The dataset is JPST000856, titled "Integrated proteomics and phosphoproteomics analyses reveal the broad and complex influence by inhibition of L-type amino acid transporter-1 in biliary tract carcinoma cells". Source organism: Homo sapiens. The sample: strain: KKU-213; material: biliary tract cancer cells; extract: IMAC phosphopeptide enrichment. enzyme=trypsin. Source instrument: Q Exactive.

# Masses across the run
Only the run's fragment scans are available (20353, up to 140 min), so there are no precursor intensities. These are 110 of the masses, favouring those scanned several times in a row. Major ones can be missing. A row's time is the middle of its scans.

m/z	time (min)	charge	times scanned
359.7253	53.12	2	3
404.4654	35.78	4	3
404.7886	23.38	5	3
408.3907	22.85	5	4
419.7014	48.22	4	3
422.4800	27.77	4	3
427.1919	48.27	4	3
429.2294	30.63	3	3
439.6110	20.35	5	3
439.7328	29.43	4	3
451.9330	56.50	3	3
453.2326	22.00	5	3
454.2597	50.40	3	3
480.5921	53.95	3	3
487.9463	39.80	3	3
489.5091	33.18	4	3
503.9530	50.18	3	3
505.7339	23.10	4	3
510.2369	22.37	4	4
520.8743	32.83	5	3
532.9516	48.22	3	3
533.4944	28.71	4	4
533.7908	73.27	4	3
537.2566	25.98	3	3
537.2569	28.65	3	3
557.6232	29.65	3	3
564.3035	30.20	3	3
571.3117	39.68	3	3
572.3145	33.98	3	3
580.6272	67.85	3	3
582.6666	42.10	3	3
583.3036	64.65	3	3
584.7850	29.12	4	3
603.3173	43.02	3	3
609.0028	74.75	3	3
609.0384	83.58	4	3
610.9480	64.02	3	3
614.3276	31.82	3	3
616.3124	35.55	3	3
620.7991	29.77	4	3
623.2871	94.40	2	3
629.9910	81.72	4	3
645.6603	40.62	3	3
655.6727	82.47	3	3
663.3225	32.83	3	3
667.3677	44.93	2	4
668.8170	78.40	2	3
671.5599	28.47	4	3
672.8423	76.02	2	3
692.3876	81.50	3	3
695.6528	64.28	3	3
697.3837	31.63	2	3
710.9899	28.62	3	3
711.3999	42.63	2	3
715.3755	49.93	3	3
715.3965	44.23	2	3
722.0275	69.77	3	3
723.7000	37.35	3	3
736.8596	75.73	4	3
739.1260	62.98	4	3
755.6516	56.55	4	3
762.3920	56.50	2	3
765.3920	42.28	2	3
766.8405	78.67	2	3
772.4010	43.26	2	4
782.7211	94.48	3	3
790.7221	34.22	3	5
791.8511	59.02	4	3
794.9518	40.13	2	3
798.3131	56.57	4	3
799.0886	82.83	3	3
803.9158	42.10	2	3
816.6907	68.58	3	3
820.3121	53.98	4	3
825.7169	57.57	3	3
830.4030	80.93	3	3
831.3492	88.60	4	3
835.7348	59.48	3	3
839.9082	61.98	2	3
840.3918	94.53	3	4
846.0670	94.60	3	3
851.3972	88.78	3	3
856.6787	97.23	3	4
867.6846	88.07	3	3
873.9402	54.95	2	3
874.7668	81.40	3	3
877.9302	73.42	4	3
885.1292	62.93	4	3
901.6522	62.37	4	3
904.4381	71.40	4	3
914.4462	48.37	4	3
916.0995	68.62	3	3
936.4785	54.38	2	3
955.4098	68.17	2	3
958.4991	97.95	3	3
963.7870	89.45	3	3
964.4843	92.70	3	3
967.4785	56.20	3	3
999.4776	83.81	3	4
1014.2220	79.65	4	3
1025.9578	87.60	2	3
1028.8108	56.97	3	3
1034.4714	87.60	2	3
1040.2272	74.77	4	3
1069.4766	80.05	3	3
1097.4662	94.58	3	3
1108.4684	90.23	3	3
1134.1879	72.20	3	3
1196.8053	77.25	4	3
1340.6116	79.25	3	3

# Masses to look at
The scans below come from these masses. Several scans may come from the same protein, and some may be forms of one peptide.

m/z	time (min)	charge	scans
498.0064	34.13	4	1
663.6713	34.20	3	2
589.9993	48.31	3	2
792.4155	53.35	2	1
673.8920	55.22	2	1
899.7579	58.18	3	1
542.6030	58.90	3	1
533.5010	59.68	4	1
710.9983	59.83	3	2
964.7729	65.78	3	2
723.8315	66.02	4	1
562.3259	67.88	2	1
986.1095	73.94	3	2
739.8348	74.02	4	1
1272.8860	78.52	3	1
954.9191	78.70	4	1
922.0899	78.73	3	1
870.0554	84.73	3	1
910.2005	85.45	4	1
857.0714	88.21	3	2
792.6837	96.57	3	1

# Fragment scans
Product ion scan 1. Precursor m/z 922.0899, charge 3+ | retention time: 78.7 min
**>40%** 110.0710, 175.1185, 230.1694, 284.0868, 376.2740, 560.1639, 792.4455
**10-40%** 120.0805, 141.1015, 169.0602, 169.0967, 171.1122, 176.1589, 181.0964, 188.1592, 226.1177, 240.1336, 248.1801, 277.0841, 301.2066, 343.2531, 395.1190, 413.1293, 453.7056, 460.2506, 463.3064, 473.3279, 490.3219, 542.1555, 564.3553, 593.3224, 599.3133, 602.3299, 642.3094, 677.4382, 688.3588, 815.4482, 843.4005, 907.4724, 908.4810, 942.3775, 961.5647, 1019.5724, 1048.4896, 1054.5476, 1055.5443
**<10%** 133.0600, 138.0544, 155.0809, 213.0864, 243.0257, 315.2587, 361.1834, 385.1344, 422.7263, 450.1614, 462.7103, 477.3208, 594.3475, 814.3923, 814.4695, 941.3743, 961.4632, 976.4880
Assignments: [(175.1185, "y1 +R"), (361.1834, "y3 +AD"), (181.0964, "y3++"), (460.2506, "y4 +V"), (688.3588, "y6 +LD"), (961.4632, "y9 +ASD"), (1048.4896, "y10 +S"), (642.3094, "b9++"), (422.7263, "b6-H3PO4++"), (462.7103, "b6-H2O++"), (593.3224, "b9-H3PO4++"), (230.1694, "intact tag")]
Potential peptides:
* [TMT6plex]-RSQSSS[Phospho]LLDMGNMSASDLDVADR: 0.35
* [TMT6plex]-RSQSS[Phospho]SLLDMGNMSASDLDVADR: 0.25
* [TMT6plex]-RSQS[Phospho]SSLLDMGNMSASDLDVADR: 0.20
* [TMT6plex]-RS[Phospho]QSSSLLDMGNMSASDLDVADR: 0.10
The doubt is over which residue is modified.
Source protein: Exocyst complex component 1 (EXOC1, Q9NV70)

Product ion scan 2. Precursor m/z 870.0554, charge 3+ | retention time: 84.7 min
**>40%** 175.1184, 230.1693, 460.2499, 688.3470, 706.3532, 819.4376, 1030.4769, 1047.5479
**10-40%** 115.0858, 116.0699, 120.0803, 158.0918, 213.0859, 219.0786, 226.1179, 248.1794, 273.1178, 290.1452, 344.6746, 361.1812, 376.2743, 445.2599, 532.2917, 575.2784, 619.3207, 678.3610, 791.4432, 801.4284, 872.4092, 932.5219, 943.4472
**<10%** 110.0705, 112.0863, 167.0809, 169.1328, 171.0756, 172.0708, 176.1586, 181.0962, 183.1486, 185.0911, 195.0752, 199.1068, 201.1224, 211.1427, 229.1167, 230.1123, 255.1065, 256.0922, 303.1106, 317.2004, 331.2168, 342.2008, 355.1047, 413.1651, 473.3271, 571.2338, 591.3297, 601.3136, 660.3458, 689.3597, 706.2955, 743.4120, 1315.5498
Assignments: [(175.1184, "y1 +R"), (290.1452, "y2 +D"), (361.1812, "y3 +A"), (181.0962, "y3++"), (460.2499, "y4 +V"), (575.2784, "y5 +D"), (317.2004, "b1 +[TMT6plex]-S"), (445.2599, "b2 +Q"), (532.2917, "b3 +S"), (619.3207, "b4 +S"), (706.3532, "b5 +S"), (819.4376, "b6 +L"), (932.5219, "b7 +L"), (1047.5479, "b8 +D"), (158.0918, "y1-NH3"), (273.1178, "y2-NH3"), (872.4092, "y8-H3PO4"), (943.4472, "y9-H3PO4"), (1030.4769, "y10-H3PO4"), (601.3136, "b4-H2O"), (688.3470, "b5-H2O"), (801.4284, "b6-H2O"), (591.3297, "a4"), (678.3610, "a5"), (791.4432, "a6"), (172.0708, "int. GN"), (201.1224, "int. SL"), (219.0786, "int. MS"), (229.1167, "int. LD"), (303.1106, "int. MGN"), (342.2008, "int. LLD"), (112.0863, "imm(R-NH3)"), (230.1693, "intact tag")]
Potential peptides:
* [TMT6plex]-SQSSSLLDMGNMSAS[Phospho]DLDVADR: 0.98
Source protein: Exocyst complex component 1 (EXOC1, Q9NV70)

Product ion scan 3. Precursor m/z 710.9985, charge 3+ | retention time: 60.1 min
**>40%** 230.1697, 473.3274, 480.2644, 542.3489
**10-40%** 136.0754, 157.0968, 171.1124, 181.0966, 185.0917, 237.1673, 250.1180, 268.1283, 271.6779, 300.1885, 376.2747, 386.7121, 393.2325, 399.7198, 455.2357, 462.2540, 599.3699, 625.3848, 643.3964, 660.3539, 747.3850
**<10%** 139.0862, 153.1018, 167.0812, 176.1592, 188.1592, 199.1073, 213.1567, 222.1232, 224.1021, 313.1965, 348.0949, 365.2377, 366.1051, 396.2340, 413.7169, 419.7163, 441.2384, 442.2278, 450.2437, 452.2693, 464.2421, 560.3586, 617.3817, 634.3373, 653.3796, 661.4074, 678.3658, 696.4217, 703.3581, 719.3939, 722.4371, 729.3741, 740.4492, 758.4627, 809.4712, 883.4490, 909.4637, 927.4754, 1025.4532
Assignments: [(376.2747, "y1 +K[TMT6plex]"), (473.3274, "y2 +P"), (237.1673, "y2++"), (419.7163, "y5++ +PTS[Phospho]"), (393.2325, "b1 +[TMT6plex]-Y"), (480.2644, "b2 +S"), (678.3658, "b4 +PT"), (542.3489, "y3-H3PO4"), (271.6779, "y3-H3PO4++"), (643.3964, "y4-H3PO4"), (740.4492, "y5-H3PO4"), (462.2540, "b2-H2O"), (660.3539, "b4-H2O"), (747.3850, "b5-H3PO4"), (1025.4532, "b7-H2O"), (365.2377, "a1"), (452.2693, "a2"), (157.0968, "int. SP-CO"), (167.0812, "int. SP-H2O"), (171.1124, "int. PT-CO"), (181.0966, "int. PT-H2O"), (185.0917, "int. SP"), (199.1073, "int. PT"), (348.0949, "int. PTS[Phospho]-H2O"), (366.1051, "int. PTS[Phospho]"), (136.0754, "imm(Y)"), (230.1697, "intact tag")]
Potential peptides:
* [TMT6plex]-YSPTS[Phospho]PTYSPTS[Phospho]PK[TMT6plex]: 0.40
* [TMT6plex]-YSPTS[Phospho]PTYS[Phospho]PTSPK[TMT6plex]: 0.35
* [TMT6plex]-YSPTS[Phospho]PT[Phospho]YSPTSPK[TMT6plex]: 0.10
The doubt is over which residue is modified.
Source protein: DNA-directed RNA polymerase II subunit RPB1 (POLR2A, P24928), if the peptide is right

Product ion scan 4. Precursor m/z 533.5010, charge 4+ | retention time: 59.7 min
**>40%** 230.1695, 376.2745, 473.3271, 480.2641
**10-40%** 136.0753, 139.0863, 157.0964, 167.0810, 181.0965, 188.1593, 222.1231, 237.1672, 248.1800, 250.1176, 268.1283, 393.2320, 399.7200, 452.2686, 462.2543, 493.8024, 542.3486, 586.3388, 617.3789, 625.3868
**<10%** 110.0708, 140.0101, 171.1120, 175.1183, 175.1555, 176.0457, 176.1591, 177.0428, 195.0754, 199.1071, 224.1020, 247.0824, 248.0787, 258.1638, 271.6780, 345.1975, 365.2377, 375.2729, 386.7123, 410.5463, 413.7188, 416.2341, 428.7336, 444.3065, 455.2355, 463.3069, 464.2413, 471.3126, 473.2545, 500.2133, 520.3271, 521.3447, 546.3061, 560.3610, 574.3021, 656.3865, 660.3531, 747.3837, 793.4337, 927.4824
Assignments: [(376.2745, "y1 +K[TMT6plex]"), (473.3271, "y2 +P"), (237.1672, "y2++"), (393.2320, "b1 +[TMT6plex]-Y"), (480.2641, "b2 +S"), (542.3486, "y3-H3PO4"), (271.6780, "y3-H3PO4++"), (462.2543, "b2-H2O"), (660.3531, "b4-H2O"), (747.3837, "b5-H3PO4"), (365.2377, "a1"), (452.2686, "a2"), (171.1120, "int. PT-CO"), (181.0965, "int. PT-H2O"), (199.1071, "int. PT"), (136.0753, "imm(Y)"), (230.1695, "intact tag")]
Potential peptides:
* [TMT6plex]-YSPTS[Phospho]PTYSPTS[Phospho]PK[TMT6plex]: 0.35
* [TMT6plex]-YSPTSPTYS[Phospho]PTS[Phospho]PK[TMT6plex]: 0.15
* [TMT6plex]-YSPTS[Phospho]PTYS[Phospho]PTSPK[TMT6plex]: 0.15
* [TMT6plex]-YSPT[Phospho]SPTYSPTS[Phospho]PK[TMT6plex]: 0.05
The doubt is over which residue is modified.
Source protein: DNA-directed RNA polymerase II subunit RPB1 (POLR2A, P24928), if the peptide is right

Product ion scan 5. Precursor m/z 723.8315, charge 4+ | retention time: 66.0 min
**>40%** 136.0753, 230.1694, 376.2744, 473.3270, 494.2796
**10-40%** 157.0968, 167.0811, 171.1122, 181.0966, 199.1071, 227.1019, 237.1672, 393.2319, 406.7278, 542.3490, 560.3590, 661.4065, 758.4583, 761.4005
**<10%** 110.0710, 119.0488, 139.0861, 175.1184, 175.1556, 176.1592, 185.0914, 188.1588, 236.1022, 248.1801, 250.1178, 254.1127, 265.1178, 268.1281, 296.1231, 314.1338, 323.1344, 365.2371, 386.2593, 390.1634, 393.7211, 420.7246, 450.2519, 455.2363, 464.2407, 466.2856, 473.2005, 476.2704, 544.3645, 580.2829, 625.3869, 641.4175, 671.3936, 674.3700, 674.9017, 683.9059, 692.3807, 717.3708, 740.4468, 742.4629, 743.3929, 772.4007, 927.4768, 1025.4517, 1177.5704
Assignments: [(376.2744, "y1 +K[TMT6plex]"), (473.3270, "y2 +P"), (237.1672, "y2++"), (560.3590, "y3 +S"), (661.4065, "y4 +T"), (758.4583, "y5 +P"), (393.2319, "b1 +[TMT6plex]-Y"), (494.2796, "b2 +T"), (692.3807, "b4 +PT"), (542.3490, "y3-H2O"), (740.4468, "y5-H2O"), (476.2704, "b2-H2O"), (674.3700, "b4-H2O"), (761.4005, "b5-H3PO4"), (1025.4517, "b7-H2O"), (365.2371, "a1"), (466.2856, "a2"), (157.0968, "int. PS-CO"), (167.0811, "int. PS-H2O"), (171.1122, "int. TP-CO"), (181.0966, "int. TP-H2O"), (185.0914, "int. PS"), (199.1071, "int. TP"), (227.1019, "int. PE"), (265.1178, "int. YT"), (296.1231, "int. SPE-H2O"), (314.1338, "int. SPE"), (390.1634, "int. PEY"), (136.0753, "imm(Y)"), (230.1694, "intact tag")]
Potential peptides:
* [TMT6plex]-YTPTS[Phospho]PSYS[Phospho]PSSPEYTPTSPK[TMT6plex]: 0.30
* [TMT6plex]-YTPTS[Phospho]PSYSPSS[Phospho]PEYTPTSPK[TMT6plex]: 0.20
* [TMT6plex]-YTPTS[Phospho]PS[Phospho]YSPSSPEYTPTSPK[TMT6plex]: 0.15
* [TMT6plex]-YTPTS[Phospho]PSYSPSSPEYT[Phospho]PTSPK[TMT6plex]: 0.10
The doubt is over which residue is modified.
Source protein: DNA-directed RNA polymerase II subunit RPB1 (POLR2A, P24928), if the peptide is right

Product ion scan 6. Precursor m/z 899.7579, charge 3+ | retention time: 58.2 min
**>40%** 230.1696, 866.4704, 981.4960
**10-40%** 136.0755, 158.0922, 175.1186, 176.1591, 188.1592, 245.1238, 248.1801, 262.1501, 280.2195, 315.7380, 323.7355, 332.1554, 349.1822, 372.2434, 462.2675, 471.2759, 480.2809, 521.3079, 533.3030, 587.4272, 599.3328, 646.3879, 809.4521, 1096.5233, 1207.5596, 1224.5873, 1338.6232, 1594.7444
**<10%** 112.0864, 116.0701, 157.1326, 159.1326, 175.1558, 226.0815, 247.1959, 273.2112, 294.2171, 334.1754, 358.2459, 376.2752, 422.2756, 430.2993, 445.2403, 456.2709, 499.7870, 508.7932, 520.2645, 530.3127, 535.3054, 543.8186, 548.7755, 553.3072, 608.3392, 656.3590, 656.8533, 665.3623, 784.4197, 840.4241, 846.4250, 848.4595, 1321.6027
Assignments: [(175.1186, "y1 +R"), (262.1501, "y2 +S"), (349.1822, "y3 +S"), (462.2675, "y4 +L"), (533.3030, "y5 +A"), (646.3879, "y6 +L"), (809.4521, "y7 +Y"), (866.4704, "y8 +G"), (981.4960, "y9 +D"), (1096.5233, "y10 +D"), (1224.5873, "y11 +Q"), (1338.6232, "y12 +N"), (1594.7444, "y15 +GAQ"), (587.4272, "b1 +[TMT6plex]-K[TMT6plex]"), (294.2171, "b1++"), (158.0922, "y1-NH3"), (245.1238, "y2-NH3"), (332.1554, "y3-NH3"), (445.2403, "y4-NH3"), (848.4595, "y8-H2O"), (1207.5596, "y11-NH3"), (1321.6027, "y12-NH3"), (372.2434, "b3-H3PO4++"), (334.1754, "int. GYL"), (112.0864, "imm(R-NH3)"), (136.0755, "imm(Y)"), (230.1696, "intact tag")]
Potential peptides:
* [TMT6plex]-K[TMT6plex]SS[Phospho]M[Oxidation]DGAQNQDDGYLALSSR: 0.75
* [TMT6plex]-K[TMT6plex]S[Phospho]SM[Oxidation]DGAQNQDDGYLALSSR: 0.20
The doubt is over which residue is modified.
Source protein: Neuron navigator 2 (NAV2, Q8IVL1)

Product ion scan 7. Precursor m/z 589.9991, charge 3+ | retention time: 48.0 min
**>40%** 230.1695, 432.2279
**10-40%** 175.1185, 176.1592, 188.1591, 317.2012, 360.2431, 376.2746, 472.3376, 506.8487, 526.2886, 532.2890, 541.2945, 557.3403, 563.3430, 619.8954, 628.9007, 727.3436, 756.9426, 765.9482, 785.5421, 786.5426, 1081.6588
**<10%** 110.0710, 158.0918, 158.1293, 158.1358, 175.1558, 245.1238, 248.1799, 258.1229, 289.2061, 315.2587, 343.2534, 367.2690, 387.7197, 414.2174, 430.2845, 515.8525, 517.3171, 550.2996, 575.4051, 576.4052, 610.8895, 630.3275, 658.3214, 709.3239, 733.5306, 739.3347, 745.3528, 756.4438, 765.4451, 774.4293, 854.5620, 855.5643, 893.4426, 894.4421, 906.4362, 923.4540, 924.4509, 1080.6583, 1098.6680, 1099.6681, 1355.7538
Assignments: [(376.2746, "y1 +K[TMT6plex]"), (733.5306, "y2 +K[TMT6plex]"), (367.2690, "y2++"), (472.3376, "y4++ +PI"), (317.2012, "b1 +[TMT6plex]-S"), (432.2279, "b2 +D"), (658.3214, "b4 +PE"), (506.8487, "y5-H3PO4++"), (619.8954, "y7-H3PO4++"), (414.2174, "b2-H2O"), (727.3436, "b5-H3PO4"), (289.2061, "a1"), (630.3275, "a4"), (557.3403, "precursor-H3PO4+++"), (230.1695, "intact tag")]
Potential peptides:
* [TMT6plex]-SDPES[Phospho]PIK[TMT6plex]K[TMT6plex]: 0.99
Source protein: EH domain-binding protein 1 (EHBP1, Q8NDI1)

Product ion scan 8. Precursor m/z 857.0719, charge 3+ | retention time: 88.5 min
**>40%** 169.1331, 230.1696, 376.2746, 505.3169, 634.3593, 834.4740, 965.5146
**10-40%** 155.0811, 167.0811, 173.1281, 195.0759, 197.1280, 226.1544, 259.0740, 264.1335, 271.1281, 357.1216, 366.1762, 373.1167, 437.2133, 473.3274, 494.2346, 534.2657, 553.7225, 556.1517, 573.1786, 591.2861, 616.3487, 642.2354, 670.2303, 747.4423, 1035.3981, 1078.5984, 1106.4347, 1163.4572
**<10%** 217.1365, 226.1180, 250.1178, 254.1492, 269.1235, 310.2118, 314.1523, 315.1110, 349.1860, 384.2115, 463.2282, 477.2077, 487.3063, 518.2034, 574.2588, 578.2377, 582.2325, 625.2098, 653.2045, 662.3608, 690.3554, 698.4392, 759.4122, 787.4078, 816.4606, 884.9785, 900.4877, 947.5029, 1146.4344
Assignments: no assignments
Potential peptides: unidentified

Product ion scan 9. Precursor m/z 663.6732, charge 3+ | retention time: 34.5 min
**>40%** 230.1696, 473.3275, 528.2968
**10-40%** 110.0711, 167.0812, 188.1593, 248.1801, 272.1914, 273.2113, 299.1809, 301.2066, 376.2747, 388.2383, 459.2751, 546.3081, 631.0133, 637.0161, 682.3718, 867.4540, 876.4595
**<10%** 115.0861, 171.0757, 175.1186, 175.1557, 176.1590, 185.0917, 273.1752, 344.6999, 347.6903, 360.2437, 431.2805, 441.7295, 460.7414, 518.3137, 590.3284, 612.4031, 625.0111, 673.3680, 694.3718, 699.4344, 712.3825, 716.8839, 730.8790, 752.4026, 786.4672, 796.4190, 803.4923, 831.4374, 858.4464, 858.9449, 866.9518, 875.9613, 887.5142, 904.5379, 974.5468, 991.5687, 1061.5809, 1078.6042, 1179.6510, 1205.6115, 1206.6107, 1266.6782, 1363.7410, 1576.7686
Assignments: [(376.2747, "y1 +K[TMT6plex]"), (473.3275, "y2 +P"), (803.4923, "y5 +SSR"), (904.5379, "y6 +T"), (991.5687, "y7 +S"), (1078.6042, "y8 +S"), (1179.6510, "y9 +T"), (590.3284, "y9++"), (1266.6782, "y10 +S"), (1363.7410, "y11 +P"), (682.3718, "y11++"), (301.2066, "b1 +[TMT6plex]-A"), (388.2383, "b2 +S"), (459.2751, "b3 +A"), (612.4031, "y3-NH3"), (699.4344, "y4-NH3"), (786.4672, "y5-NH3"), (887.5142, "y6-NH3"), (974.5468, "y7-NH3"), (1061.5809, "y8-NH3"), (673.3680, "y11-H2O++"), (716.8839, "y12-H3PO4++"), (752.4026, "y13-H3PO4++"), (528.2968, "b4-H3PO4"), (712.3825, "b6-H3PO4"), (273.2113, "a1"), (360.2437, "a2"), (431.2805, "a3"), (631.0133, "precursor-H3PO4+++"), (167.0812, "int. PS-H2O"), (185.0917, "int. PS"), (230.1696, "intact tag")]
Potential peptides:
* [TMT6plex]-ASAS[Phospho]PSTSSTSSRPK[TMT6plex]: 0.80
* [TMT6plex]-ASASPS[Phospho]TSSTSSRPK[TMT6plex]: 0.15
The doubt is over which residue is modified.
Source protein: Phosphatase and actin regulator 2 (PHACTR2, O75167)

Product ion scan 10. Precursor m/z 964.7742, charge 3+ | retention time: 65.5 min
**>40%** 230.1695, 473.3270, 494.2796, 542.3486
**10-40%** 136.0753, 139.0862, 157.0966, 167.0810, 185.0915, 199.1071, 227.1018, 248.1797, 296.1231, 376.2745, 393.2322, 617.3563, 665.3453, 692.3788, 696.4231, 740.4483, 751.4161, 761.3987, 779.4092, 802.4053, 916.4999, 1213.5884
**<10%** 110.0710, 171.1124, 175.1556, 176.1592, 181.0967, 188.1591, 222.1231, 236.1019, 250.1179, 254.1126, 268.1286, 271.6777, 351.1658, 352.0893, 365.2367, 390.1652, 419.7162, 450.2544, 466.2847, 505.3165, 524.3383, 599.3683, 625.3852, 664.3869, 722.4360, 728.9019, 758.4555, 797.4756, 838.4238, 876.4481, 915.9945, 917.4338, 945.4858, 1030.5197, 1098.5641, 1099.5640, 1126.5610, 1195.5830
Assignments: [(376.2745, "y1 +K[TMT6plex]"), (473.3270, "y2 +P"), (838.4238, "y5 +PTS[Phospho]"), (419.7162, "y5++"), (393.2322, "b1 +[TMT6plex]-Y"), (494.2796, "b2 +T"), (692.3788, "b4 +PT"), (779.4092, "b5 +S"), (1126.5610, "b8 +PSY"), (1213.5884, "b9 +S"), (542.3486, "y3-H3PO4"), (271.6777, "y3-H3PO4++"), (740.4483, "y5-H3PO4"), (761.3987, "b5-H2O"), (945.4858, "b7-H2O"), (1195.5830, "b9-H2O"), (365.2367, "a1"), (466.2847, "a2"), (664.3869, "a4"), (751.4161, "a5"), (1098.5641, "a8"), (157.0966, "int. SP-CO"), (167.0810, "int. SP-H2O"), (171.1124, "int. TP-CO"), (181.0967, "int. TP-H2O"), (185.0915, "int. SP"), (199.1071, "int. TP"), (227.1018, "int. PE"), (390.1652, "int. PEY"), (136.0753, "imm(Y)"), (230.1695, "intact tag"), (1099.5640, "a8 M+1")]
Potential peptides:
* [TMT6plex]-YTPTSPSYSPSSPEYT[Phospho]PTS[Phospho]PK[TMT6plex]: 0.60
* [TMT6plex]-YTPTSPSYSPSS[Phospho]PEYTPTS[Phospho]PK[TMT6plex]: 0.20
* [TMT6plex]-YTPTSPSYSPSSPEY[Phospho]TPTS[Phospho]PK[TMT6plex]: 0.10
The doubt is over which residue is modified.
Source protein: DNA-directed RNA polymerase II subunit RPB1 (POLR2A, P24928)

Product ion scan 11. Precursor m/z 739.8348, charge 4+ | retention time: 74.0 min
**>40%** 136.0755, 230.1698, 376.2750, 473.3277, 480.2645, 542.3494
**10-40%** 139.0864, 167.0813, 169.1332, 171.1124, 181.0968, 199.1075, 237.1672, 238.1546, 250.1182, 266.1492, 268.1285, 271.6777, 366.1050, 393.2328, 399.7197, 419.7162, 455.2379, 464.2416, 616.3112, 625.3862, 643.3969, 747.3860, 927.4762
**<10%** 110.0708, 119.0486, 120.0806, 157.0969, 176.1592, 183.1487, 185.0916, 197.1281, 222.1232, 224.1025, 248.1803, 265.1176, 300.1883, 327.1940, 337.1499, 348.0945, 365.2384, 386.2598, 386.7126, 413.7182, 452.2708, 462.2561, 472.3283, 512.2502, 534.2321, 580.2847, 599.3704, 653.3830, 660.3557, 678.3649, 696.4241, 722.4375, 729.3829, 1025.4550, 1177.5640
Assignments: [(376.2750, "y1 +K[TMT6plex]"), (473.3277, "y2 +P"), (237.1672, "y2++"), (419.7162, "y5++ +PTS[Phospho]"), (393.2328, "b1 +[TMT6plex]-Y"), (480.2645, "b2 +S"), (678.3649, "b4 +PT"), (542.3494, "y3-H3PO4"), (271.6777, "y3-H3PO4++"), (643.3969, "y4-H3PO4"), (462.2561, "b2-H2O"), (660.3557, "b4-H2O"), (747.3860, "b5-H3PO4"), (1025.4550, "b7-H2O"), (365.2384, "a1"), (452.2708, "a2"), (157.0969, "int. SP-CO"), (167.0813, "int. SP-H2O"), (169.1332, "int. PV-CO"), (171.1124, "int. PT-CO"), (181.0968, "int. PT-H2O"), (185.0916, "int. SP"), (197.1281, "int. PV"), (199.1075, "int. PT"), (265.1176, "int. TY"), (348.0945, "int. PTS[Phospho]-H2O"), (366.1050, "int. PTS[Phospho]"), (136.0755, "imm(Y)"), (230.1698, "intact tag")]
Potential peptides:
* [TMT6plex]-YSPTS[Phospho]PTYS[Phospho]PTSPVYTPTS[Phospho]PK[TMT6plex]: 0.25
* [TMT6plex]-YSPTS[Phospho]PTYSPTSPVYT[Phospho]PTS[Phospho]PK[TMT6plex]: 0.25
* [TMT6plex]-YSPTS[Phospho]PTYSPTS[Phospho]PVYTPTS[Phospho]PK[TMT6plex]: 0.20
* [TMT6plex]-YSPTS[Phospho]PT[Phospho]YSPTSPVYTPTS[Phospho]PK[TMT6plex]: 0.05
The doubt is over which residue is modified.
Source protein: DNA-directed RNA polymerase II subunit RPB1 (POLR2A, P24928), if the peptide is right

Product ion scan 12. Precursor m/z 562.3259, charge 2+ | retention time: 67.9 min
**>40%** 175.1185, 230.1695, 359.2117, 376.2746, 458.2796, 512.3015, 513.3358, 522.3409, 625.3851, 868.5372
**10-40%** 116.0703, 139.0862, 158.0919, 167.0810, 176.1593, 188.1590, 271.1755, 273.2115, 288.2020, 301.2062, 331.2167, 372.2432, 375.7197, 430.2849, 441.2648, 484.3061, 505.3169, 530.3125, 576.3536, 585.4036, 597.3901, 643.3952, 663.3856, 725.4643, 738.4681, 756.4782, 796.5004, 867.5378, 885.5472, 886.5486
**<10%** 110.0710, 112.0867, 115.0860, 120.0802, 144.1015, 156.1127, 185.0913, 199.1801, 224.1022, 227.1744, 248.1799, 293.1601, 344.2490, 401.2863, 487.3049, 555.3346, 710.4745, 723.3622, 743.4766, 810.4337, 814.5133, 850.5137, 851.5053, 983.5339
Assignments: [(175.1185, "y1 +R"), (288.2020, "y2 +L"), (401.2863, "y3 +L"), (585.4036, "y5 +AL"), (301.2062, "b1 +[TMT6plex]-A"), (372.2432, "b2 +A"), (723.3622, "b5 +S[Phospho]AL"), (158.0919, "y1-NH3"), (271.1755, "y2-NH3"), (725.4643, "y7-H3PO4"), (441.2648, "b3-H3PO4"), (512.3015, "b4-H3PO4"), (625.3851, "b5-H3PO4"), (738.4681, "b6-H3PO4"), (273.2115, "a1"), (344.2490, "a2"), (513.3358, "precursor-H3PO4++"), (112.0867, "imm(R-NH3)"), (230.1695, "intact tag")]
Potential peptides:
* [TMT6plex]-AAS[Phospho]ALLLR: 0.99
Source protein: Iron-sulfur cluster assembly enzyme ISCU (ISCU, Q9H1K1)

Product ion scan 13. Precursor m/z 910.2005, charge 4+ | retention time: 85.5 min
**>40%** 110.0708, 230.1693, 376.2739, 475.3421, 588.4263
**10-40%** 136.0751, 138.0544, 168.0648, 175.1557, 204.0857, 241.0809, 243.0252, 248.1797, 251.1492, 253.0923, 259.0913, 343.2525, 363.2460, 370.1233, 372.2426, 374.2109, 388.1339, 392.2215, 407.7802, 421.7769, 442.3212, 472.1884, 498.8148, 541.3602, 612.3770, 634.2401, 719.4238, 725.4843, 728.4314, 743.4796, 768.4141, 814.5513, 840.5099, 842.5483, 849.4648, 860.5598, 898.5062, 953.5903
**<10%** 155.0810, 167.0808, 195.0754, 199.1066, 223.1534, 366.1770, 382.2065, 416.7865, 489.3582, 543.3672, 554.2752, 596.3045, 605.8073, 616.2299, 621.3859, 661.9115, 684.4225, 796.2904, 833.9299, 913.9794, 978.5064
Assignments: [(376.2739, "y1 +K[TMT6plex]"), (475.3421, "y2 +V"), (588.4263, "y3 +L"), (725.4843, "y4 +H"), (363.2460, "y4++"), (840.5099, "y5 +D"), (953.5903, "y6 +I"), (768.4141, "b10++"), (833.9299, "b11++ +M"), (743.4796, "b3-H3PO4"), (372.2426, "b3-H3PO4++"), (842.5483, "b4-H3PO4"), (421.7769, "b4-H3PO4++"), (498.8148, "b6-H3PO4++"), (612.3770, "b8-H3PO4++"), (661.9115, "b9-H3PO4++"), (719.4238, "b10-H3PO4++"), (849.4648, "b12-H3PO4++"), (913.9794, "b13-H3PO4++"), (978.5064, "b14-H3PO4++"), (155.0810, "int. PG"), (223.1534, "int. HL-CO"), (241.0809, "int. EE-H2O"), (251.1492, "int. HL"), (253.0923, "int. DH"), (259.0913, "int. EE"), (366.1770, "int. IDH"), (370.1233, "int. EEE-H2O"), (382.2065, "int. PGLN"), (388.1339, "int. EEE"), (596.3045, "int. PGLNVD"), (110.0708, "imm(H)"), (230.1693, "intact tag")]
Potential peptides:
* [TMT6plex]-SK[TMT6plex]S[Phospho]VPGLNVDMEEEEEEEDIDHLVK[TMT6plex]: 0.60
* [TMT6plex]-S[Phospho]K[TMT6plex]SVPGLNVDMEEEEEEEDIDHLVK[TMT6plex]: 0.40
The doubt is over which residue is modified.
Source protein: Synaptotagmin-like protein 4 (SYTL4, Q96C24)

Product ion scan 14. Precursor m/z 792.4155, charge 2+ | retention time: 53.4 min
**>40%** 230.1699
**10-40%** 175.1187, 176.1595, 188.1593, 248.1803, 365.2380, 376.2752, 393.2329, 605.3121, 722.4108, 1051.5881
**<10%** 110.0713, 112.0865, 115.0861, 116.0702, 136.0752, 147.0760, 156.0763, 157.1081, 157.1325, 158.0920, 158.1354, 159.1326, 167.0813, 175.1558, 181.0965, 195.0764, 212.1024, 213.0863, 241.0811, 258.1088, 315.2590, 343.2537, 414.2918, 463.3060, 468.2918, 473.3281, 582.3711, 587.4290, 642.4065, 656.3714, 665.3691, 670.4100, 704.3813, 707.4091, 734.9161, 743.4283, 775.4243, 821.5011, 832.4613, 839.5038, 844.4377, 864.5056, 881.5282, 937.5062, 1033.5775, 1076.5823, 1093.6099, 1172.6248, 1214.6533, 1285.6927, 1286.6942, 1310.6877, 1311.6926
Assignments: [(175.1187, "y1 +R"), (642.4065, "y5"), (393.2329, "b1 +[TMT6plex]-Y"), (605.3121, "b3 +PD"), (704.3813, "b4 +V"), (775.4243, "b5 +A"), (157.1081, "y1-H2O"), (158.0920, "y1-NH3"), (881.5282, "y8-H3PO4"), (1093.6099, "y10-H3PO4"), (844.4377, "b6-H3PO4"), (656.3714, "b10-H3PO4++"), (365.2380, "a1"), (743.4283, "precursor-H3PO4++"), (468.2918, "int. PTLR"), (112.0865, "imm(R-NH3)"), (136.0752, "imm(Y)"), (230.1699, "intact tag")]
Potential peptides:
* [TMT6plex]-YPDVAS[Phospho]PTLRR: 0.85
Source protein: Neuron navigator 2 (NAV2, Q8IVL1)

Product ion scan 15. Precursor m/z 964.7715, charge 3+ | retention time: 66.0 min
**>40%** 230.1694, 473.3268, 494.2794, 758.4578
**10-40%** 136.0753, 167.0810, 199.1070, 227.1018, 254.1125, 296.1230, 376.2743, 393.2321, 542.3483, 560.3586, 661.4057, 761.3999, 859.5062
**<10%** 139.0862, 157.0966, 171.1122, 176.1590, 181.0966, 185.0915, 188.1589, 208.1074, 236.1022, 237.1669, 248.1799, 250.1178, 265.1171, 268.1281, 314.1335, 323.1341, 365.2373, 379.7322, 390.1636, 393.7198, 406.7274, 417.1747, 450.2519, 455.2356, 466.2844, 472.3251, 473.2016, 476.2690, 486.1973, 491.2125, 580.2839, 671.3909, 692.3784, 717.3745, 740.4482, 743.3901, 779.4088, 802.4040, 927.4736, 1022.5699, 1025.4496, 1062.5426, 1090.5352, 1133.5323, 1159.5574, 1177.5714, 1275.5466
Assignments: [(376.2743, "y1 +K[TMT6plex]"), (473.3268, "y2 +P"), (237.1669, "y2++"), (560.3586, "y3 +S"), (661.4057, "y4 +T"), (758.4578, "y5 +P"), (379.7322, "y5++"), (859.5062, "y6 +T"), (1022.5699, "y7 +Y"), (393.2321, "b1 +[TMT6plex]-Y"), (494.2794, "b2 +T"), (692.3784, "b4 +PT"), (542.3483, "y3-H2O"), (740.4482, "y5-H2O"), (476.2690, "b2-H2O"), (761.3999, "b5-H3PO4"), (1025.4496, "b7-H2O"), (1275.5466, "b9-H3PO4"), (365.2373, "a1"), (466.2844, "a2"), (157.0966, "int. PS-CO"), (167.0810, "int. PS-H2O"), (171.1122, "int. TP-CO"), (181.0966, "int. TP-H2O"), (185.0915, "int. PS"), (199.1070, "int. TP"), (227.1018, "int. PE"), (265.1171, "int. YT"), (296.1230, "int. SPE-H2O"), (314.1335, "int. SPE"), (390.1636, "int. PEY"), (491.2125, "int. PEYT"), (136.0753, "imm(Y)"), (230.1694, "intact tag")]
Potential peptides:
* [TMT6plex]-YTPTS[Phospho]PSYS[Phospho]PSSPEYTPTSPK[TMT6plex]: 0.35
* [TMT6plex]-YTPTS[Phospho]PSYSPSS[Phospho]PEYTPTSPK[TMT6plex]: 0.20
* [TMT6plex]-YTPTS[Phospho]PS[Phospho]YSPSSPEYTPTSPK[TMT6plex]: 0.10
* [TMT6plex]-YTPTSPS[Phospho]YS[Phospho]PSSPEYTPTSPK[TMT6plex]: 0.10
The doubt is over which residue is modified.
Source protein: DNA-directed RNA polymerase II subunit RPB1 (POLR2A, P24928), if the peptide is right

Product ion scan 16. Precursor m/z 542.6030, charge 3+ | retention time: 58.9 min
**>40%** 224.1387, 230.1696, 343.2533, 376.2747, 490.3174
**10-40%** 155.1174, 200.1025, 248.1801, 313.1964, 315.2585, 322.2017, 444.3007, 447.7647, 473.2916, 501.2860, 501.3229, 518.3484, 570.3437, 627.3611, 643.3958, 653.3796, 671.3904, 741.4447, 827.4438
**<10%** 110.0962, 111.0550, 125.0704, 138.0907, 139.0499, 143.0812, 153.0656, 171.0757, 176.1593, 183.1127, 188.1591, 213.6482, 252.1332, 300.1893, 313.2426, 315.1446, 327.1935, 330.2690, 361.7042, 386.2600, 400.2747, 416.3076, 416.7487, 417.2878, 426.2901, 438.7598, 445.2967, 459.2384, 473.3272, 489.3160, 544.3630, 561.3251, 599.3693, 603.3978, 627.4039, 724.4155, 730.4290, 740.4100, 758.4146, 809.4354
Assignments: [(376.2747, "y1 +K[TMT6plex]"), (490.3174, "y2 +N"), (603.3978, "y3 +L"), (343.2533, "b1 +[TMT6plex]-L"), (444.3007, "b2 +T"), (501.3229, "b3 +G"), (473.2916, "y2-NH3"), (426.2901, "b2-H2O"), (570.3437, "b4-H3PO4"), (671.3904, "b5-H3PO4"), (315.2585, "a1"), (416.3076, "a2"), (473.3272, "a3"), (230.1696, "intact tag")]
Potential peptides:
* [TMT6plex]-LTGS[Phospho]TSS[Phospho]LNK[TMT6plex]: 0.50
* [TMT6plex]-LTGST[Phospho]SS[Phospho]LNK[TMT6plex]: 0.15
* [TMT6plex]-LTGS[Phospho]TS[Phospho]SLNK[TMT6plex]: 0.15
* [TMT6plex]-LTGSTS[Phospho]S[Phospho]LNK[TMT6plex]: 0.10
The doubt is over which residue is modified.
Source protein: Exocyst complex component 1 (EXOC1, Q9NV70)

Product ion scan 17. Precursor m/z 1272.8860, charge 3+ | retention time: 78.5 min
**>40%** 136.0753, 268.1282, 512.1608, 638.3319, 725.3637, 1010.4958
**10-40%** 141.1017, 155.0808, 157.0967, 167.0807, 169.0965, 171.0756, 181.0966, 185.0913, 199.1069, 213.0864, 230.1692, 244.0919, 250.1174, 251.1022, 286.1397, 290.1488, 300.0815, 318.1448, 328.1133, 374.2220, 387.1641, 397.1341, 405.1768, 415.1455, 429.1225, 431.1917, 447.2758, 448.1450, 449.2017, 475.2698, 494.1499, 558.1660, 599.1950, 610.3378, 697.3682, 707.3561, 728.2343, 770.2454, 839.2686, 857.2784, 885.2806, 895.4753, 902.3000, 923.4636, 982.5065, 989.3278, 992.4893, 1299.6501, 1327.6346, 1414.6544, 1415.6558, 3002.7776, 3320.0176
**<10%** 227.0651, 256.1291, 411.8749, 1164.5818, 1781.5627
Assignments: [(374.2220, "b2 +[TMT6plex]-GS"), (475.2698, "b3 +T"), (638.3319, "b4 +Y"), (725.3637, "b5 +S"), (923.4636, "b7 +PT"), (1010.4958, "b8 +S"), (1327.6346, "b11 +PGY"), (1414.6544, "b12 +S"), (244.0919, "y2-H2O"), (902.3000, "y8-H2O"), (989.3278, "y9-H3PO4"), (707.3561, "b5-H2O"), (992.4893, "b8-H2O"), (447.2758, "a3"), (610.3378, "a4"), (697.3682, "a5"), (982.5065, "a8"), (256.1291, "int. SPA"), (268.1282, "int. SPT-H2O"), (286.1397, "int. SPT"), (318.1448, "int. PGY"), (328.1133, "int. PDD"), (405.1768, "int. SPGY"), (415.1455, "int. PDDS"), (449.2017, "int. TYSP"), (136.0753, "imm(Y)"), (230.1692, "intact tag"), (1415.6558, "b12 M+1")]
Potential peptides:
* [TMT6plex]-GSTYSPTSPGYSPTSPTYSLTSPAIS[Phospho]PDDSDEEN: 0.35
* [TMT6plex]-GSTYSPTSPGYSPTSPTYSLTSPAISPDDS[Phospho]DEEN: 0.35
* [TMT6plex]-GSTYSPTSPGYSPTSPTYSLTS[Phospho]PAISPDDSDEEN: 0.05
* [TMT6plex]-GSTYSPTSPGYSPTS[Phospho]PTYSLTSPAISPDDSDEEN: 0.05
The doubt is over which residue is modified.
Source protein: DNA-directed RNA polymerase II subunit RPB1 (POLR2A, P24928)

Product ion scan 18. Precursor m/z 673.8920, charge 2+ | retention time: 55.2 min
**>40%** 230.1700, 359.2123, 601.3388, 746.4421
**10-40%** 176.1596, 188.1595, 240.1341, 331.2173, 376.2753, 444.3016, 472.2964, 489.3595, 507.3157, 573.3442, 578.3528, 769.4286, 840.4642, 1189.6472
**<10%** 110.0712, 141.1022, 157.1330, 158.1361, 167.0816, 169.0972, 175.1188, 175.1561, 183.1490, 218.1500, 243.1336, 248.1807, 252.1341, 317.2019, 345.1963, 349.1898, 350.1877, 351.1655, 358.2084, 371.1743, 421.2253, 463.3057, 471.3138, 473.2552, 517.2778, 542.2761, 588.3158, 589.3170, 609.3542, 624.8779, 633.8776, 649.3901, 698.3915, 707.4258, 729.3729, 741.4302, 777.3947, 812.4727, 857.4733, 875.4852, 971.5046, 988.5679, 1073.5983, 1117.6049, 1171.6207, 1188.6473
Assignments: [(376.2753, "y1 +K[TMT6plex]"), (746.4421, "y4 +IC[Carbamidomethyl]P"), (875.4852, "y5 +E"), (988.5679, "y6 +I"), (359.2123, "b1 +[TMT6plex]-E"), (472.2964, "b2 +I"), (601.3388, "b3 +E"), (971.5046, "b6 +IC[Carbamidomethyl]P"), (857.4733, "y5-H2O"), (331.2173, "a1"), (444.3016, "a2"), (573.3442, "a3"), (243.1336, "int. IE"), (371.1743, "int. IC[Carbamidomethyl]P"), (230.1700, "intact tag")]
Potential peptides:
* [TMT6plex]-EIEIC[Carbamidomethyl]PK[TMT6plex]: 0.85
Source protein: Rho guanine nucleotide exchange factor TIAM1 (TIAM1, Q13009)

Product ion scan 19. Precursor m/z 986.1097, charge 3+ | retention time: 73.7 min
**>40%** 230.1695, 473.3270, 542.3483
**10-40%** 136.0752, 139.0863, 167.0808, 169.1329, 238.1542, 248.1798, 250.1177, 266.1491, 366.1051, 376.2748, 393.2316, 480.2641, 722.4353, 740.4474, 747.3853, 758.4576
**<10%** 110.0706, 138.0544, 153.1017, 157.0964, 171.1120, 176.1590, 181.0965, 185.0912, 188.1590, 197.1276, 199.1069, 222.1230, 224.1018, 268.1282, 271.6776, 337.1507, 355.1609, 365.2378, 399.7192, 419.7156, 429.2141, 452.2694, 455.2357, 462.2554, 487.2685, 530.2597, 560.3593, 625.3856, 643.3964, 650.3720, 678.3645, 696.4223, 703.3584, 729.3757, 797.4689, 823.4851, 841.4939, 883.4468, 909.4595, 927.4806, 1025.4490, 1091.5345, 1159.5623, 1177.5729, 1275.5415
Assignments: [(376.2748, "y1 +K[TMT6plex]"), (473.3270, "y2 +P"), (419.7156, "y5++ +PTS[Phospho]"), (393.2316, "b1 +[TMT6plex]-Y"), (480.2641, "b2 +S"), (678.3645, "b4 +PT"), (542.3483, "y3-H3PO4"), (271.6776, "y3-H3PO4++"), (643.3964, "y4-H3PO4"), (740.4474, "y5-H3PO4"), (841.4939, "y6-H3PO4"), (462.2554, "b2-H2O"), (747.3853, "b5-H3PO4"), (1025.4490, "b7-H3PO4"), (1275.5415, "b9-H3PO4"), (365.2378, "a1"), (452.2694, "a2"), (650.3720, "a4"), (157.0964, "int. SP-CO"), (167.0808, "int. SP-H2O"), (169.1329, "int. PV-CO"), (171.1120, "int. PT-CO"), (181.0965, "int. PT-H2O"), (185.0912, "int. SP"), (197.1276, "int. PV"), (199.1069, "int. PT"), (366.1051, "int. PTS[Phospho]"), (136.0752, "imm(Y)"), (230.1695, "intact tag")]
Potential peptides:
* [TMT6plex]-YSPTS[Phospho]PT[Phospho]YSPTSPVYTPTS[Phospho]PK[TMT6plex]: 0.40
* [TMT6plex]-YSPTS[Phospho]PT[Phospho]YSPTSPVYT[Phospho]PTSPK[TMT6plex]: 0.30
* [TMT6plex]-YSPTS[Phospho]PTYS[Phospho]PTSPVYTPT[Phospho]SPK[TMT6plex]: 0.10
* [TMT6plex]-YSPTS[Phospho]PT[Phospho]YSPTS[Phospho]PVYTPTSPK[TMT6plex]: 0.05
The doubt is over which residue is modified.
Source protein: DNA-directed RNA polymerase II subunit RPB1 (POLR2A, P24928)

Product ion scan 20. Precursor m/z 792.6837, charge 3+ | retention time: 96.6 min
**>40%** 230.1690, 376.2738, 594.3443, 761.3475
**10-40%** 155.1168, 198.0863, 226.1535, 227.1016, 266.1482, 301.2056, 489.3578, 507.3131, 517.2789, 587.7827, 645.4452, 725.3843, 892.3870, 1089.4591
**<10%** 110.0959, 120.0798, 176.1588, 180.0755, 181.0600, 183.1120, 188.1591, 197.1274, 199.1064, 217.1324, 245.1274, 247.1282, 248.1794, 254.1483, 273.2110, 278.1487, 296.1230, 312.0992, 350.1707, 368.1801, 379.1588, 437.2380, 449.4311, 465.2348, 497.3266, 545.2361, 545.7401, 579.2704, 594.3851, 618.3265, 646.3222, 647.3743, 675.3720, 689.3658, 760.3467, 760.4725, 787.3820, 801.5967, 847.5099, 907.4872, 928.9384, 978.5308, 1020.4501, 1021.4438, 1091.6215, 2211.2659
Assignments: [(376.2738, "y1 +K[TMT6plex]"), (507.3131, "y2 +M"), (594.3443, "y3 +S"), (725.3843, "y4 +M"), (301.2056, "b1 +[TMT6plex]-A"), (517.2789, "b3 +TD"), (646.3222, "b4 +E"), (761.3475, "b5 +D"), (892.3870, "b6 +M"), (1020.4501, "b7 +Q"), (907.4872, "y6-H3PO4"), (978.5308, "y7-H3PO4"), (1089.4591, "b8-H3PO4"), (273.2110, "a1"), (618.3265, "a4"), (230.1690, "intact tag")]
Potential peptides:
* [TMT6plex]-ATDEDMQS[Phospho]LAS[Phospho]LMSMK[TMT6plex]: 0.99
Source protein: EH domain-binding protein 1 (EHBP1, Q8NDI1)

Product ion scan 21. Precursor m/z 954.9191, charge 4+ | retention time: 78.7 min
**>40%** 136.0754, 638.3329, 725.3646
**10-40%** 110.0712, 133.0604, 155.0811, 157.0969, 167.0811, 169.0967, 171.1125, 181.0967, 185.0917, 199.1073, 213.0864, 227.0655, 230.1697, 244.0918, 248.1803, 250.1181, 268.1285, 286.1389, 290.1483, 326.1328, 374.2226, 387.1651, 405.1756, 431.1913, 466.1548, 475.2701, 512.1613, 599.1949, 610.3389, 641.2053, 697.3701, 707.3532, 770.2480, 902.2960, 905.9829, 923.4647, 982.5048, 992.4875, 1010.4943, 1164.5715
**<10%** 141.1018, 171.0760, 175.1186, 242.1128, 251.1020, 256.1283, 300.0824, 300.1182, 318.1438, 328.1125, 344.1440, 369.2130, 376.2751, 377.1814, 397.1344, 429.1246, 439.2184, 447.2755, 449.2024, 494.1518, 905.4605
Assignments: [(133.0604, "y1 +N"), (374.2226, "b2 +[TMT6plex]-GS"), (475.2701, "b3 +T"), (638.3329, "b4 +Y"), (725.3646, "b5 +S"), (923.4647, "b7 +PT"), (1010.4943, "b8 +S"), (1164.5715, "b10 +PG"), (244.0918, "y2-H2O"), (902.2960, "y8-H2O"), (707.3532, "b5-H2O"), (905.4605, "b7-H2O"), (992.4875, "b8-H2O"), (447.2755, "a3"), (610.3389, "a4"), (697.3701, "a5"), (982.5048, "a8"), (242.1128, "int. SPG"), (256.1283, "int. SPA"), (268.1285, "int. SPT-H2O"), (286.1389, "int. SPT"), (318.1438, "int. PGY"), (328.1125, "int. PDD"), (369.2130, "int. SPAI"), (405.1756, "int. SPGY"), (449.2024, "int. TYSP"), (136.0754, "imm(Y)"), (230.1697, "intact tag")]
Potential peptides:
* [TMT6plex]-GSTYSPTSPGYSPTSPTYSLTSPAIS[Phospho]PDDSDEEN: 0.15
* [TMT6plex]-GSTYSPTSPGYSPTSPTYSLTSPAISPDDS[Phospho]DEEN: 0.10
* [TMT6plex]-GSTYSPTSPGYS[Phospho]PTSPTYSLTSPAISPDDSDEEN: 0.05
* [TMT6plex]-GSTYSPTSPGYSPTS[Phospho]PTYSLTSPAISPDDSDEEN: 0.05
The doubt is over which residue is modified.
Source protein: DNA-directed RNA polymerase II subunit RPB1 (POLR2A, P24928), if the peptide is right

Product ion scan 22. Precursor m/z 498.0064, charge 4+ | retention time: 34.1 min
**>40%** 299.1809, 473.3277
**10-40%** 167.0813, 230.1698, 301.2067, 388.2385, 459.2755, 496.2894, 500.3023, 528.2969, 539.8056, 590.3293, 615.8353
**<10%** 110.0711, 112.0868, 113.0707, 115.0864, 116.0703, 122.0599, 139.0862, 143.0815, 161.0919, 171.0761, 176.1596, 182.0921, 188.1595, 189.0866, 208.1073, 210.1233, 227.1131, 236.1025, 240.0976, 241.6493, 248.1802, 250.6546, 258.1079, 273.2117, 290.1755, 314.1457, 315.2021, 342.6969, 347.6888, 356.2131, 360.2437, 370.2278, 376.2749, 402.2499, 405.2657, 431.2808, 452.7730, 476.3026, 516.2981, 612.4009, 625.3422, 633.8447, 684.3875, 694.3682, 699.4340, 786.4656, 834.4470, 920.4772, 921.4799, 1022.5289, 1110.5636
Assignments: [(376.2749, "y1 +K[TMT6plex]"), (473.3277, "y2 +P"), (402.2499, "y5++ +SSR"), (452.7730, "y6++ +T"), (496.2894, "y7++ +S"), (539.8056, "y8++ +S"), (590.3293, "y9++ +T"), (633.8447, "y10++ +S"), (301.2067, "b1 +[TMT6plex]-A"), (388.2385, "b2 +S"), (459.2755, "b3 +A"), (612.4009, "y3-NH3"), (699.4340, "y4-NH3"), (786.4656, "y5-NH3"), (370.2278, "b2-H2O"), (528.2969, "b4-H3PO4"), (273.2117, "a1"), (360.2437, "a2"), (431.2808, "a3"), (161.0919, "int. ST-CO"), (171.0761, "int. ST-H2O"), (189.0866, "int. ST"), (112.0868, "imm(R-NH3)"), (230.1698, "intact tag")]
Potential peptides:
* [TMT6plex]-ASAS[Phospho]PSTSSTSSRPK[TMT6plex]: 0.98
Source protein: Phosphatase and actin regulator 2 (PHACTR2, O75167)

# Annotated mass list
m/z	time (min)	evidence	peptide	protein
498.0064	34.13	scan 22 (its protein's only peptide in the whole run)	[TMT6plex]-ASAS[Phospho]PSTSSTSSRPK[TMT6plex]	PHACTR2 (rests on one peptide)
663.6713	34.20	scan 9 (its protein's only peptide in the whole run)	[TMT6plex]-ASAS[Phospho]PSTSSTSSRPK[TMT6plex] (site uncertain)	PHACTR2 (rests on one peptide)
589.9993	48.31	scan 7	[TMT6plex]-SDPES[Phospho]PIK[TMT6plex]K[TMT6plex]	EHBP1
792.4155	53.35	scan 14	[TMT6plex]-YPDVAS[Phospho]PTLRR	NAV2
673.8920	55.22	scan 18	[TMT6plex]-EIEIC[Carbamidomethyl]PK[TMT6plex]	TIAM1
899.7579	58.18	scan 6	[TMT6plex]-K[TMT6plex]SS[Phospho]M[Oxidation]DGAQNQDDGYLALSSR (site uncertain)	NAV2
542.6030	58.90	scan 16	[TMT6plex]-LTGS[Phospho]TSS[Phospho]LNK[TMT6plex] (site uncertain)	EXOC1
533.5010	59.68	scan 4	[TMT6plex]-YSPTS[Phospho]PTYSPTS[Phospho]PK[TMT6plex] (only a guess)	POLR2A, if the peptide is right
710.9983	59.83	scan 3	[TMT6plex]-YSPTS[Phospho]PTYSPTS[Phospho]PK[TMT6plex] (only a guess)	POLR2A, if the peptide is right
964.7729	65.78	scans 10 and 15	[TMT6plex]-YTPTSPSYSPSSPEYT[Phospho]PTS[Phospho]PK[TMT6plex] (site uncertain)	POLR2A
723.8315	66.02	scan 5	[TMT6plex]-YTPTS[Phospho]PSYS[Phospho]PSSPEYTPTSPK[TMT6plex] (only a guess)	POLR2A, if the peptide is right
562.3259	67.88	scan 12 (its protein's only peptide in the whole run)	[TMT6plex]-AAS[Phospho]ALLLR	ISCU (rests on one peptide)
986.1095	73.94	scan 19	[TMT6plex]-YSPTS[Phospho]PT[Phospho]YSPTSPVYTPTS[Phospho]PK[TMT6plex] (site uncertain)	POLR2A
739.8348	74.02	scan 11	[TMT6plex]-YSPTS[Phospho]PTYS[Phospho]PTSPVYTPTS[Phospho]PK[TMT6plex] (only a guess)	POLR2A, if the peptide is right
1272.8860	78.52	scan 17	[TMT6plex]-GSTYSPTSPGYSPTSPTYSLTSPAIS[Phospho]PDDSDEEN (site uncertain)	POLR2A
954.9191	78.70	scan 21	[TMT6plex]-GSTYSPTSPGYSPTSPTYSLTSPAIS[Phospho]PDDSDEEN (only a guess)	POLR2A, if the peptide is right
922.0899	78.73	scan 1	[TMT6plex]-RSQSSS[Phospho]LLDMGNMSASDLDVADR (site uncertain)	EXOC1
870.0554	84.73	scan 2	[TMT6plex]-SQSSSLLDMGNMSAS[Phospho]DLDVADR	EXOC1
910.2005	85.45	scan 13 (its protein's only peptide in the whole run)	[TMT6plex]-SK[TMT6plex]S[Phospho]VPGLNVDMEEEEEEEDIDHLVK[TMT6plex] (site uncertain)	SYTL4 (rests on one peptide)
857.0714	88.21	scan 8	not assigned	-
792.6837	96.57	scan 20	[TMT6plex]-ATDEDMQS[Phospho]LAS[Phospho]LMSMK[TMT6plex]	EHBP1

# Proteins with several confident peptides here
- Scans 1, 2 and 16: 3 peptides of Exocyst complex component 1 (EXOC1, Q9NV70). These scans cover residues 467-476 and 486-508 of its 894 residues.
- Scans 6 and 14: 2 peptides of Neuron navigator 2 (NAV2, Q8IVL1). These scans cover residues 1189-1208 and 1314-1324 of its 2488 residues.
- Scans 7 and 20: 2 peptides of EH domain-binding protein 1 (EHBP1, Q8NDI1). These scans cover residues 164-179 and 747-755 of its 1231 residues.
- Scans 10, 17 and 19: 3 peptides of DNA-directed RNA polymerase II subunit RPB1 (POLR2A, P24928). These scans cover residues 1839-1859, 1888-1908 and 1937-1970 of its 1970 residues. Scans 3, 4, 5, 11, 15 and 21 may belong here too.